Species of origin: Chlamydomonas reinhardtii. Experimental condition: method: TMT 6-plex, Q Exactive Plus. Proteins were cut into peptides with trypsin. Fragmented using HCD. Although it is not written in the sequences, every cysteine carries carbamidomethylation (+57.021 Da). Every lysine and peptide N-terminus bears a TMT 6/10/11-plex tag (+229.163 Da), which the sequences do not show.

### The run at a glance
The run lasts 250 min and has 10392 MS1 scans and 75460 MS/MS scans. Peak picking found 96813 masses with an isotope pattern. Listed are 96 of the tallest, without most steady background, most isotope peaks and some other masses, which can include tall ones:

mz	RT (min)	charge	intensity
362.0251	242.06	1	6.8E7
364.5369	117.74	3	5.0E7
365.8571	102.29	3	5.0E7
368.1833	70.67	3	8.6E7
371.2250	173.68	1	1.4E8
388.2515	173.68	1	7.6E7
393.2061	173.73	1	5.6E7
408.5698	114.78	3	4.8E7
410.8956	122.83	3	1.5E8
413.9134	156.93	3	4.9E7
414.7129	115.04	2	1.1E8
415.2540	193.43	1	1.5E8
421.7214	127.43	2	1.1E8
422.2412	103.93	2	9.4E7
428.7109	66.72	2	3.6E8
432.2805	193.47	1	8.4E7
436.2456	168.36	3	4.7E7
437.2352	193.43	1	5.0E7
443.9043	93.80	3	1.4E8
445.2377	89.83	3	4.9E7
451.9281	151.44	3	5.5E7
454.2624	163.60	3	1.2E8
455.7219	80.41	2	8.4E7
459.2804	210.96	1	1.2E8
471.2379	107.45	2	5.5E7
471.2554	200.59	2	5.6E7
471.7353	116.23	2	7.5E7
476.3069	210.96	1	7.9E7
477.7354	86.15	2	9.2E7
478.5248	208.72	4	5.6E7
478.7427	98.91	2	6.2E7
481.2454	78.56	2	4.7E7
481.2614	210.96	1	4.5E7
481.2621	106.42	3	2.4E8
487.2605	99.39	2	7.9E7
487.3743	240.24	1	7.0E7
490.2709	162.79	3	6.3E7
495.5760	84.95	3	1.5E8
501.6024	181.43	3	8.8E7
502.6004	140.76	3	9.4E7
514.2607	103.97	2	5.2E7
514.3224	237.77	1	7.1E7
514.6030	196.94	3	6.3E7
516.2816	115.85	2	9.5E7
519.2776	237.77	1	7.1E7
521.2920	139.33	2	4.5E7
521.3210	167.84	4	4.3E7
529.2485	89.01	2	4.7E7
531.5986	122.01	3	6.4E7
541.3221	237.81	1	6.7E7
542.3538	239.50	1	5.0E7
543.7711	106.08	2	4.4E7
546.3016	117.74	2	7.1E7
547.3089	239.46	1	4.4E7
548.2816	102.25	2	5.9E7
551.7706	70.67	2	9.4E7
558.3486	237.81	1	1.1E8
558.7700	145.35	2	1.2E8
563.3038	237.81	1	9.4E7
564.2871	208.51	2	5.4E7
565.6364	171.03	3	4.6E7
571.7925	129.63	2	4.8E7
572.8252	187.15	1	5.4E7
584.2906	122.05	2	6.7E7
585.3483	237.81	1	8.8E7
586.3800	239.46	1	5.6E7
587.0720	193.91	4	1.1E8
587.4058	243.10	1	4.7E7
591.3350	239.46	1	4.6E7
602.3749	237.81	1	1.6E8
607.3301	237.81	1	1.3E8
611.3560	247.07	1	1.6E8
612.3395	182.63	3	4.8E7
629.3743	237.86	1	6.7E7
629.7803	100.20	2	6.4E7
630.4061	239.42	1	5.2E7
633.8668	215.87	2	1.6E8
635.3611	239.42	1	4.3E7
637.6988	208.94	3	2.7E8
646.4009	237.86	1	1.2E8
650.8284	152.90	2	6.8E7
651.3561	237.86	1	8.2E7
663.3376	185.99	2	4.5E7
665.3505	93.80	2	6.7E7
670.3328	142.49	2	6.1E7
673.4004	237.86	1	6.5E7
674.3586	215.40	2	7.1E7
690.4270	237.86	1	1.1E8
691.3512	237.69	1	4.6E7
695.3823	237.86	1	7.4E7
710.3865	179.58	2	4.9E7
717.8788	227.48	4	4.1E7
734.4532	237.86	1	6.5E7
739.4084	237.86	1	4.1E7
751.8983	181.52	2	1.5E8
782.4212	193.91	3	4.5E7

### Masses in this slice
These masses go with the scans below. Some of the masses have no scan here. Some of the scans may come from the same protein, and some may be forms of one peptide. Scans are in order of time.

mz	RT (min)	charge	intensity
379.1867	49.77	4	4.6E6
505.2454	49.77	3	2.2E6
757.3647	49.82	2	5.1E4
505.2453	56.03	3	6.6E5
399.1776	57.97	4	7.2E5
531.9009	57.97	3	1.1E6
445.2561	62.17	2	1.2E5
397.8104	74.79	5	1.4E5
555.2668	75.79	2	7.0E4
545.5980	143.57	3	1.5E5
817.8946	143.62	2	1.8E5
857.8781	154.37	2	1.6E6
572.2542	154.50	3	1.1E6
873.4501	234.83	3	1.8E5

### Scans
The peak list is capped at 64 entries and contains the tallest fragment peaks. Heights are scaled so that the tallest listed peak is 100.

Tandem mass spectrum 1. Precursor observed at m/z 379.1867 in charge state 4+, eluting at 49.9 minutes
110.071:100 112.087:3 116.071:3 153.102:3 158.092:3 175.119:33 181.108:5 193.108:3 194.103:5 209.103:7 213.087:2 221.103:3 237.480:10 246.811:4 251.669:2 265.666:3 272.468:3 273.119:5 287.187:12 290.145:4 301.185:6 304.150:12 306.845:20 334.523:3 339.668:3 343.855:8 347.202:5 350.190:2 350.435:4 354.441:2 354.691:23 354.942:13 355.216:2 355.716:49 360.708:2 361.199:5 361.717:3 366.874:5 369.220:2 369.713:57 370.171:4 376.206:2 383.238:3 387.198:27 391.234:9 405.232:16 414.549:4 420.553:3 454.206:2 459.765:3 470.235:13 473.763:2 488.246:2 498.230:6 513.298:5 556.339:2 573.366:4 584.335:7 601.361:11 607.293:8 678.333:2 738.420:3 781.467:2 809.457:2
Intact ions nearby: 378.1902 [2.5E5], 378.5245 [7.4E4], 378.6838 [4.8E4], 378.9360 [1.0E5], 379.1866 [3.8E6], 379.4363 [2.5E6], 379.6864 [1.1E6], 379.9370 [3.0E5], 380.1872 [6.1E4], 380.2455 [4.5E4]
Matched peaks: 175.119 (y1+ +R), 290.145 (y2+ +D), 387.198 (y3+ +P), 194.103 (y3++), 265.666 (b3++ +RGS), 601.361 (b4+ +A), 301.185 (b4++), 738.420 (b5+ +H), 369.713 (b5++), 246.811 (b5+++), 809.457 (b6+ +A), 405.232 (b6++), 473.763 (b7++ +H), 158.092 (y1-NH3+), 273.119 (y2-NH3+), 370.171 (y3-NH3+), 470.235 (y4-H3PO4+), 607.293 (y5-H3PO4+), 304.150 (y5-H3PO4++), 678.333 (y6-H3PO4+), 339.668 (y6-H3PO4++), 513.298 (b3-NH3+), 584.335 (b4-NH3+), 360.708 (b5-H2O++), 361.199 (b5-NH3++), 573.366 (a4+), 781.467 (a6+), 354.691 (prec-H3PO4++++), 181.108 (internal AH-CO), 209.103 (internal AH), 213.087 (internal PD), 110.071 (imm. H), 112.087 (imm. R-NH3), 354.942 (prec-H3PO4++++ M+1)
Top hit: RGSAHAHT[+79.9663]PDR (very strong, 99%)

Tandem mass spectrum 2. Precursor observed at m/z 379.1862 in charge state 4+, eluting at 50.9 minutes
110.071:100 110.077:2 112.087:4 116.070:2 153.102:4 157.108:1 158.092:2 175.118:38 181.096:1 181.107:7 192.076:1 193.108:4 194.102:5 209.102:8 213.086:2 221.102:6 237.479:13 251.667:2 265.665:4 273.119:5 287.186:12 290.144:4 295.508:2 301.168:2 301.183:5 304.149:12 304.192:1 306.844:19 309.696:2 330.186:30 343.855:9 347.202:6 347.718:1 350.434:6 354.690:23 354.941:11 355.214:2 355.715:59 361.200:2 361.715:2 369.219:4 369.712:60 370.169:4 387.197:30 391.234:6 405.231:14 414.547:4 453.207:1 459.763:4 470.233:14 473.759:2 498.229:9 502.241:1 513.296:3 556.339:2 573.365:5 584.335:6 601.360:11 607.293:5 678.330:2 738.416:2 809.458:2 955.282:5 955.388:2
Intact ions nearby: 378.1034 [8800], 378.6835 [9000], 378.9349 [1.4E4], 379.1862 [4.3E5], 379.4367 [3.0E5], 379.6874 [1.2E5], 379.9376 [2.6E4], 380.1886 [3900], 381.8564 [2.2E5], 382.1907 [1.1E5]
Same precursor as scan 1. The peaks in common include that scan's b5++, b6+, b6++, b7++, y1+, y2+, y3+ and y3++.
Matched peaks: 175.118 (y1+ +R), 290.144 (y2+ +D), 387.197 (y3+ +P), 194.102 (y3++), 265.665 (b3++ +RGS), 601.360 (b4+ +A), 301.183 (b4++), 738.416 (b5+ +H), 369.712 (b5++), 809.458 (b6+ +A), 405.231 (b6++), 473.759 (b7++ +H), 157.108 (y1-H2O+), 158.092 (y1-NH3+), 273.119 (y2-NH3+), 370.169 (y3-NH3+), 470.233 (y4-H3PO4+), 607.293 (y5-H3PO4+), 304.149 (y5-H3PO4++), 678.330 (y6-H3PO4+), 513.296 (b3-NH3+), 584.335 (b4-NH3+), 361.200 (b5-NH3++), 573.365 (a4+), 354.690 (prec-H3PO4++++), 181.107 (internal AH-CO), 209.102 (internal AH), 213.086 (internal PD), 110.071 (imm. H), 112.087 (imm. R-NH3), 354.941 (prec-H3PO4++++ M+1)
Top hit: RGSAHAHT[+79.9663]PDR (very strong, 99%)

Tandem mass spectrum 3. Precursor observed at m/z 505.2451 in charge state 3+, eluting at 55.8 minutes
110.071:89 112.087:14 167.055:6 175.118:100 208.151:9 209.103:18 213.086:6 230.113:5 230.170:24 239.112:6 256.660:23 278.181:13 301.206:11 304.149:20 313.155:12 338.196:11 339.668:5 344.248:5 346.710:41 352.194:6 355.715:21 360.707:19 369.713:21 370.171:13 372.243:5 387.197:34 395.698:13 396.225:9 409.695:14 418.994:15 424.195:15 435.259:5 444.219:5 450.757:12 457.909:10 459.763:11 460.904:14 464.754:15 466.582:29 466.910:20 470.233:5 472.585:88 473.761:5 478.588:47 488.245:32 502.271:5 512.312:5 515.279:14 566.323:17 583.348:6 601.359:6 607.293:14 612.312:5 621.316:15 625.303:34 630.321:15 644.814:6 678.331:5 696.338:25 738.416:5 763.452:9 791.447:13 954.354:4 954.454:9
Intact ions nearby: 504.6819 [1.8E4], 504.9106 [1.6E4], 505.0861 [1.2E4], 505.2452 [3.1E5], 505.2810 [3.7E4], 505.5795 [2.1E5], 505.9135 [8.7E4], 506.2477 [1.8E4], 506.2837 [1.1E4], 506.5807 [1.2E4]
Matched peaks: 175.118 (y1+ +R), 387.197 (y3+ +PD), 488.245 (y4+ +T), 625.303 (y5+ +H), 313.155 (y5++), 696.338 (y6+ +A), 409.695 (b5++), 370.171 (y3-NH3+), 470.233 (y4-H2O+), 607.293 (y5-H2O+), 304.149 (y5-H2O++), 678.331 (y6-H2O+), 339.668 (y6-H2O++), 512.312 (b3-H3PO4+), 256.660 (b3-H3PO4++), 583.348 (b4-H3PO4+), 360.707 (b5-H3PO4++), 791.447 (b6-H3PO4+), 396.225 (b6-H3PO4++), 464.754 (b7-H3PO4++), 515.279 (b8-H3PO4++), 621.316 (b10-H3PO4++), 472.585 (prec-H3PO4+++), 209.103 (internal AH), 213.086 (internal PD), 239.112 (internal HT), 110.071 (imm. H), 112.087 (imm. R-NH3), 230.170 (intact tag)
Top hit: RGS[+79.9663]AHAHTPDR (very strong, 99%)

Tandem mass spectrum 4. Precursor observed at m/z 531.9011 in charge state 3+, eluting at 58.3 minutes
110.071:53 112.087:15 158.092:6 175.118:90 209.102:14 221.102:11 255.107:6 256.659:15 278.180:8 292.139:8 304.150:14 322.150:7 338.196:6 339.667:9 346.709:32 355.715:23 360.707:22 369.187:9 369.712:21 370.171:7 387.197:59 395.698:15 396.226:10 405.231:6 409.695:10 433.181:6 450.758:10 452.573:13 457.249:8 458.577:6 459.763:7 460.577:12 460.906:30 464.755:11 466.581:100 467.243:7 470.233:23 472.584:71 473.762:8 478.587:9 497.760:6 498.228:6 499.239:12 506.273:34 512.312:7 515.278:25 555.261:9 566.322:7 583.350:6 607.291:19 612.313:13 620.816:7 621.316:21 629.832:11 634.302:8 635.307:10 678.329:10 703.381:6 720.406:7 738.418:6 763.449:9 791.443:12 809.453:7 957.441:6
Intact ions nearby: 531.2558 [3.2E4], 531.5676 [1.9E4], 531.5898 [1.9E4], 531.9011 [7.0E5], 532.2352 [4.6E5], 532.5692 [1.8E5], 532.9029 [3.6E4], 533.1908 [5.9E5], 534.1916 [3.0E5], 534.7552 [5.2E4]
Relative to scan 1, the neutral mass is about 79.96 Da heavier. Shared peaks include that scan's y1+ and y3+. Shifted by that mass, divided by the ion's charge: that scan's b5++ to 409.695.
Matched peaks: 175.118 (y1+ +R), 387.197 (y3+ +PD), 409.695 (b5++), 158.092 (y1-NH3+), 369.187 (y3-H2O+), 370.171 (y3-NH3+), 470.233 (y4-H3PO4+), 607.291 (y5-H3PO4+), 304.150 (y5-H3PO4++), 678.329 (y6-H3PO4+), 339.667 (y6-H3PO4++), 512.312 (b3-H3PO4+), 256.659 (b3-H3PO4++), 583.350 (b4-H3PO4+), 720.406 (b5-H3PO4+), 360.707 (b5-H3PO4++), 791.443 (b6-H3PO4+), 396.226 (b6-H3PO4++), 464.755 (b7-H3PO4++), 555.261 (b8-H3PO4++), 499.239 (prec-H3PO4+++), 110.071 (imm. H), 112.087 (imm. R-NH3)
Top hit: RGS[+79.9663]AHAHT[+79.9663]PDR (very strong, 99%)

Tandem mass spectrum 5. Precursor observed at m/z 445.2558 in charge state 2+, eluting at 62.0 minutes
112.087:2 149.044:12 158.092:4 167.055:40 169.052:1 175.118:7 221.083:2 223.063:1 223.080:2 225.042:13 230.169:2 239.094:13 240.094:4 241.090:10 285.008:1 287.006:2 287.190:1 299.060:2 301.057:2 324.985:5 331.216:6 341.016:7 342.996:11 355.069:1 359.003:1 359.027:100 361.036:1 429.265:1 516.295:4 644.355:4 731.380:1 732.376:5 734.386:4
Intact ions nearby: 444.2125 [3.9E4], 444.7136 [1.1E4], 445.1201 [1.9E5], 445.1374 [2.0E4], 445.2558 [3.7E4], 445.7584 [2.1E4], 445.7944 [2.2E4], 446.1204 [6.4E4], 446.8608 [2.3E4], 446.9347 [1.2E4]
Matched peaks: 175.118 (y1+ +R), 287.190 (b1+ +G), 429.265 (b3+ +AA), 516.295 (b4+ +S), 644.355 (b6+ +AG), 158.092 (y1-NH3+), 112.087 (imm. R-NH3), 230.169 (intact tag)
Top hit: GAASAGAR (strong, 90%)

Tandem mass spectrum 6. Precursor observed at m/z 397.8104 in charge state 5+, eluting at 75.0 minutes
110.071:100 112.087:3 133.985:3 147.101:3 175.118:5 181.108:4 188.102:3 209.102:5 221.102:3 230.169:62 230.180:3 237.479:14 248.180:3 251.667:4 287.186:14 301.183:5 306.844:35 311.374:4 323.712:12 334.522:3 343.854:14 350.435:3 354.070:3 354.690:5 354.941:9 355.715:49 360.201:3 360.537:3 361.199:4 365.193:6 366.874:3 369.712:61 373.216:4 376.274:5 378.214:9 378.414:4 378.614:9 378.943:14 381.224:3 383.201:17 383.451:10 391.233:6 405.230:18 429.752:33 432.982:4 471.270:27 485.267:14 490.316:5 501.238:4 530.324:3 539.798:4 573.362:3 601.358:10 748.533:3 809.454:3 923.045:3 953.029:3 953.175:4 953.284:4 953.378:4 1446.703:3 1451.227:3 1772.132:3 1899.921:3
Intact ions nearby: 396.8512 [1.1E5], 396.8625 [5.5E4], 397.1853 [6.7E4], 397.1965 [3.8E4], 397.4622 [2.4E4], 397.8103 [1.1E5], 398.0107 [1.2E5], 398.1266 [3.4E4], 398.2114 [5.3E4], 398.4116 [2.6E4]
Against scan 1, this peptide measures about 471.30 Da heavier. The peaks in common include that scan's b4+, b4++, b5++, b6+ and b6++. Moved by the same mass, divided by the ion's charge: scan 1's y3++ to 429.752 (y5++ here).
Matched peaks: 376.274 (y1+ +K), 490.316 (y2+ +N), 323.712 (y3++ +R), 381.224 (y4++ +D), 429.752 (y5++ +P), 530.324 (b3+ +RGS), 601.358 (b4+ +A), 301.183 (b4++), 369.712 (b5++ +H), 809.454 (b6+ +A), 405.230 (b6++), 471.270 (y6-H3PO4++), 539.798 (y7-H3PO4++), 361.199 (b5-NH3++), 573.362 (a4+), 378.214 (prec-H3PO4^5), 181.108 (internal AH-CO), 209.102 (internal AH), 110.071 (imm. H), 112.087 (imm. R-NH3), 230.169 (intact tag), 378.414 (prec-H3PO4^5 M+1), 378.614 (prec-H3PO4^5 M+2)
Top hit: RGSAHAHT[+79.9663]PDRNK (very strong, 99%)

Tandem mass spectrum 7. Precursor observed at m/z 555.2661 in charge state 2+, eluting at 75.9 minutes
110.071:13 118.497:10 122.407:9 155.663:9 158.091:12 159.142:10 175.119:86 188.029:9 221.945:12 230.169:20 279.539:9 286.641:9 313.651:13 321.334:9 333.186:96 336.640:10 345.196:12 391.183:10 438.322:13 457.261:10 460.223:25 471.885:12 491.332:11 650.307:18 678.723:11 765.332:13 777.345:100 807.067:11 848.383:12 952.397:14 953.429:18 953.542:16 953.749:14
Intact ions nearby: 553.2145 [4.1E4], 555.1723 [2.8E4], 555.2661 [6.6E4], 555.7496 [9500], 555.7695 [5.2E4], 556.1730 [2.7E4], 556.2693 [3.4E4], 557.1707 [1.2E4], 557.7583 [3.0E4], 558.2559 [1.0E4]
Matched peaks: 175.119 (y1+ +R), 333.186 (y3+ +AS), 650.307 (y6+ +TTD), 765.332 (y7+ +D), 345.196 (b1+ +D), 460.223 (b2+ +D), 777.345 (b5+ +TTD), 848.383 (b6+ +A), 158.091 (y1-NH3+), 230.169 (intact tag)
Top hit: DDTTDASR (strong, 95%)

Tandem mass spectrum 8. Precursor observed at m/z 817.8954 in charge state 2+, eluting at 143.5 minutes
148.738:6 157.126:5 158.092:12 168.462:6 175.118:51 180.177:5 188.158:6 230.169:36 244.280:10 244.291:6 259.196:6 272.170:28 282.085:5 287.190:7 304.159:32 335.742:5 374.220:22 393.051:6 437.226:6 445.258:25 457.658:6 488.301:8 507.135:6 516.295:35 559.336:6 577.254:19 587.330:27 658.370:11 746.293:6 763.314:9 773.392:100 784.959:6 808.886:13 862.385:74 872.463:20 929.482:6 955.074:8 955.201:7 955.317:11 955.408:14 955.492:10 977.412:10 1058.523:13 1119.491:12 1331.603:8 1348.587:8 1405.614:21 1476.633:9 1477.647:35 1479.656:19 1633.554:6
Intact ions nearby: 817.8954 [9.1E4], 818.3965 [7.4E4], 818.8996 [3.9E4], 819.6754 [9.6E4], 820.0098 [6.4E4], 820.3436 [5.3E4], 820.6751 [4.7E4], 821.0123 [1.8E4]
Matched peaks: 175.118 (y1+ +R), 304.159 (y2+ +E), 577.254 (y5+ +GSE), 763.314 (y7+ +GE), 862.385 (y8+ +V), 977.412 (y9+ +D), 1119.491 (y11+ +AA), 1348.587 (y14+ +SAA), 287.190 (b1+ +G), 374.220 (b2+ +S), 445.258 (b3+ +A), 516.295 (b4+ +A), 587.330 (b5+ +A), 658.370 (b6+ +A), 773.392 (b7+ +D), 872.463 (b8+ +V), 929.482 (b9+ +G), 1058.523 (b10+ +E), 1331.603 (b13+ +GSE), 158.092 (y1-NH3+), 746.293 (y7-NH3+), 259.196 (a1+), 488.301 (a4+), 559.336 (a5+), 808.886 (prec-H2O++), 230.169 (intact tag)
Top hit: GSAAAADVGEGSEER (very strong, 99%)

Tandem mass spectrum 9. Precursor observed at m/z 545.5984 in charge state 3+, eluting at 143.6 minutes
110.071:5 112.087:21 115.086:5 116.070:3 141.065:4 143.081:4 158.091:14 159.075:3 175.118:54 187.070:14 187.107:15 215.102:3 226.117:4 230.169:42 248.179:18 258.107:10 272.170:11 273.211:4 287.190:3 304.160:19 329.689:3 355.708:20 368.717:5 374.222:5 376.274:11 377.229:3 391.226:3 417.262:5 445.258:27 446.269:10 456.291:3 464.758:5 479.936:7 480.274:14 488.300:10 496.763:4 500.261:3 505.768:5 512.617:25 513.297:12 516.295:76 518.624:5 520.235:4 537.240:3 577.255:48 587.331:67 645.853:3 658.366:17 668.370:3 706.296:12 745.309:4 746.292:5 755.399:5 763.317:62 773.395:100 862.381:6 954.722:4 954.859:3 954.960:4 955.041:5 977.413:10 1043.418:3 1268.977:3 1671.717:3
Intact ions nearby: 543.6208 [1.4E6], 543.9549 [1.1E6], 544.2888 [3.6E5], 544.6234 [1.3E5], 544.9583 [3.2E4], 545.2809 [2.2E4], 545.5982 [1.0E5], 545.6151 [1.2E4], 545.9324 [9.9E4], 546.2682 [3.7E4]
Same neutral mass as scan 8, in a different charge state and at about the same time. The peaks in common include scan 8's b6+, b7+, y1+, y2+, y5+, y7+, y8+ and y9+.
Matched peaks: 175.118 (y1+ +R), 304.160 (y2+ +E), 520.235 (y4+ +SE), 577.255 (y5+ +G), 706.296 (y6+ +E), 763.317 (y7+ +G), 862.381 (y8+ +V), 977.413 (y9+ +D), 287.190 (b1+ +G), 374.222 (b2+ +S), 445.258 (b3+ +A), 516.295 (b4+ +A), 587.331 (b5+ +A), 658.366 (b6+ +A), 773.395 (b7+ +D), 158.091 (y1-NH3+), 745.309 (y7-H2O+), 746.292 (y7-NH3+), 417.262 (a3+), 488.300 (a4+), 115.086 (internal AA-CO), 141.065 (internal SA-H2O), 143.081 (internal AA), 159.075 (internal SA), 187.070 (internal AD), 187.107 (internal DV-CO), 215.102 (internal DV), 258.107 (internal AAD), 112.087 (imm. R-NH3), 230.169 (intact tag)
Top hit: GSAAAADVGEGSEER (very strong, 99%)

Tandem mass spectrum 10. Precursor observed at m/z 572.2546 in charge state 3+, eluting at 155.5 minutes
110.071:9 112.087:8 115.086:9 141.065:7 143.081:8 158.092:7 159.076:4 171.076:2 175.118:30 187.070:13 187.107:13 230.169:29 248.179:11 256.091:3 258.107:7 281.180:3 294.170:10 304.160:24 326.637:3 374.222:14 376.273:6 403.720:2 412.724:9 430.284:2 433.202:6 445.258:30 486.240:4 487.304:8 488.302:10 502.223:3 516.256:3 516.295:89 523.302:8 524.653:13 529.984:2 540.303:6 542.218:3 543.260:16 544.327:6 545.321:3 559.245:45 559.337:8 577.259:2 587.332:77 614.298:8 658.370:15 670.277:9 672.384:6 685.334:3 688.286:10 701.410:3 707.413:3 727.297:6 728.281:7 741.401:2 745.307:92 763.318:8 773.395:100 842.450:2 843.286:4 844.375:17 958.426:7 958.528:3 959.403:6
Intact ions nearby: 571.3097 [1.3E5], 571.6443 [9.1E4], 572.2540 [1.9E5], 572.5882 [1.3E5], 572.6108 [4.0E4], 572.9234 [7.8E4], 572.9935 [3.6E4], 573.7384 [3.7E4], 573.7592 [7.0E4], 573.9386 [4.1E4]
Against scan 8, this peptide measures about 79.97 Da heavier. Recurring here: that scan's b2+, b3+, b4+, b5+, b6+, b7+, y1+ and y2+. Shifted by that mass: that scan's y7+ to 843.286.
Matched peaks: 175.118 (y1+ +R), 304.160 (y2+ +E), 433.202 (y3+ +E), 843.286 (y7+), 374.222 (b2+ +GS), 445.258 (b3+ +A), 516.295 (b4+ +A), 587.332 (b5+ +A), 658.370 (b6+ +A), 773.395 (b7+ +D), 158.092 (y1-NH3+), 502.223 (y4-H3PO4+), 559.245 (y5-H3PO4+), 688.286 (y6-H3PO4+), 745.307 (y7-H3PO4+), 844.375 (y8-H3PO4+), 959.403 (y9-H3PO4+), 488.302 (a4+), 559.337 (a5+), 115.086 (internal AA-CO), 141.065 (internal SA-H2O), 143.081 (internal AA), 159.076 (internal SA), 187.070 (internal AD), 258.107 (internal AAD), 112.087 (imm. R-NH3), 230.169 (intact tag)
Top hit: GSAAAADVGEGS[+79.9663]EER (very strong, 99%)

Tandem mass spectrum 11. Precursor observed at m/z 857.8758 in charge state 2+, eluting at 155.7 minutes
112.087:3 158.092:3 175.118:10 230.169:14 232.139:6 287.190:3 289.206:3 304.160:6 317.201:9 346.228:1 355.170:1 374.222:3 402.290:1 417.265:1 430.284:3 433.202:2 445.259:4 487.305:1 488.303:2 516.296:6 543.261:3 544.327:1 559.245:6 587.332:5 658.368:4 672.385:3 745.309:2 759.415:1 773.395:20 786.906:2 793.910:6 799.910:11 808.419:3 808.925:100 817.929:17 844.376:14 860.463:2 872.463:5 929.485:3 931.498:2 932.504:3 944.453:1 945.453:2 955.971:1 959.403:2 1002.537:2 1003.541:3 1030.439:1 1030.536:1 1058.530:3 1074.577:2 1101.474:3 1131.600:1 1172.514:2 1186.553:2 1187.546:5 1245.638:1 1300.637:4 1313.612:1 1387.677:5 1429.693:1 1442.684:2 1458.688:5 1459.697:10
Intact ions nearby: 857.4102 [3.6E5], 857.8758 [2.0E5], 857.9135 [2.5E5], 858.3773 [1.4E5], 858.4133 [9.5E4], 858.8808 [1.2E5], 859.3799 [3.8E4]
The same neutral mass as scan 10, in a different charge state and at about the same time. Recurring here: scan 10's b3+, b4+, b5+, b6+, b7+, y1+, y2+ and y3+.
Matched peaks: 175.118 (y1+ +R), 304.160 (y2+ +E), 433.202 (y3+ +E), 287.190 (b1+ +G), 374.222 (b2+ +S), 445.259 (b3+ +A), 516.296 (b4+ +A), 587.332 (b5+ +A), 658.368 (b6+ +A), 773.395 (b7+ +D), 872.463 (b8+ +V), 929.485 (b9+ +G), 1058.530 (b10+ +E), 158.092 (y1-NH3+), 559.245 (y5-H3PO4+), 745.309 (y7-H3PO4+), 844.376 (y8-H3PO4+), 959.403 (y9-H3PO4+), 1030.439 (y10-H3PO4+), 1101.474 (y11-H3PO4+), 1172.514 (y12-H3PO4+), 1313.612 (b13-H3PO4+), 346.228 (a2+), 417.265 (a3+), 488.303 (a4+), 1030.536 (a10+), 112.087 (imm. R-NH3), 230.169 (intact tag)
Top hit: GSAAAADVGEGS[+79.9663]EER (very strong, 99%)

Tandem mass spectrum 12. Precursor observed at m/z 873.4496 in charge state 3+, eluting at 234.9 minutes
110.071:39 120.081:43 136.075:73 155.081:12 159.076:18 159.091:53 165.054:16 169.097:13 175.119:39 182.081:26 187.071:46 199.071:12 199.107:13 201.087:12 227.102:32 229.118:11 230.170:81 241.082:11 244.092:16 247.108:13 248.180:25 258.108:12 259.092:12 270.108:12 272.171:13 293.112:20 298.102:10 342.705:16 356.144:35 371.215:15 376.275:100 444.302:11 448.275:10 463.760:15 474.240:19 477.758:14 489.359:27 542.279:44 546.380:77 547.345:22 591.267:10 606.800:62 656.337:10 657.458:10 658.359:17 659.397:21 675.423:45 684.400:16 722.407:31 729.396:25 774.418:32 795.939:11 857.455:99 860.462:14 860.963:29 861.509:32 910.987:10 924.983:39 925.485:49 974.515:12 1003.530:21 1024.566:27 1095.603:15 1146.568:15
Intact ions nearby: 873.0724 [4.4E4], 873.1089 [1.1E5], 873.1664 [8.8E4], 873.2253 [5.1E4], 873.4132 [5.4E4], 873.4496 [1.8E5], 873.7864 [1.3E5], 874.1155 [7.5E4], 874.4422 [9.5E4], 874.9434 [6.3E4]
Matched peaks: 376.275 (y1+ +K), 489.359 (y2+ +L), 546.380 (y3+ +G), 675.423 (y4+ +E), 861.509 (y5+ +W), 1024.566 (y6+ +Y), 1095.603 (y7+ +A), 444.302 (b2+ +TI), 659.397 (b5+ +SGA), 774.418 (b6+ +D), 857.455 (b7-H3PO4+), 244.092 (internal GAD), 356.144 (internal PEE), 136.075 (imm. Y), 159.091 (imm. W), 230.170 (intact tag)
Top hit: TISGADT[+79.9663]PEEVLAYWEGLK selected as M+1 (very strong, 99%)

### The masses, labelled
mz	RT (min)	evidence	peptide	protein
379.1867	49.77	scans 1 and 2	RGSAHAHT[+79.9663]PDR	Uncharacterized protein (A8IPZ5)
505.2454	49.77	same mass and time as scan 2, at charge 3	RGSAHAHT[+79.9663]PDR	Uncharacterized protein (A8IPZ5)
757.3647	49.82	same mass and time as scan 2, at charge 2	RGSAHAHT[+79.9663]PDR	Uncharacterized protein (A8IPZ5)
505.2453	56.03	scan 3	RGS[+79.9663]AHAHTPDR	Uncharacterized protein (A8IPZ5)
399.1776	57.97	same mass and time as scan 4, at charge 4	RGS[+79.9663]AHAHT[+79.9663]PDR	Uncharacterized protein (A8IPZ5)
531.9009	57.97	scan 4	RGS[+79.9663]AHAHT[+79.9663]PDR	Uncharacterized protein (A8IPZ5)
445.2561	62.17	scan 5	GAASAGAR	Uncharacterized protein (A8IPZ5)
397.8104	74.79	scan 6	RGSAHAHT[+79.9663]PDRNK	Uncharacterized protein (A8IPZ5)
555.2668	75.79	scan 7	DDTTDASR	Uncharacterized protein (A8IPZ5)
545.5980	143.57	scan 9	GSAAAADVGEGSEER	Uncharacterized protein (A8IPZ5)
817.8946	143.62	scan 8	GSAAAADVGEGSEER	Uncharacterized protein (A8IPZ5)
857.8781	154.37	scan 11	GSAAAADVGEGS[+79.9663]EER	Uncharacterized protein (A8IPZ5)
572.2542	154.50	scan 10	GSAAAADVGEGS[+79.9663]EER	Uncharacterized protein (A8IPZ5)
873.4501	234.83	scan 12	TISGADT[+79.9663]PEEVLAYWEGLK selected as M+1	Uncharacterized protein (A8IPZ5)

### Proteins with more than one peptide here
- Scans 1, 2, 3, 4, 5, 6, 7, 8, 9, 10, 11 and 12: 6 peptides of Uncharacterized protein (CHLRE_17g703850v5, A8IPZ5). These scans cover residues 158-165, 345-363, 401-415 and 483-503 of its 749 residues.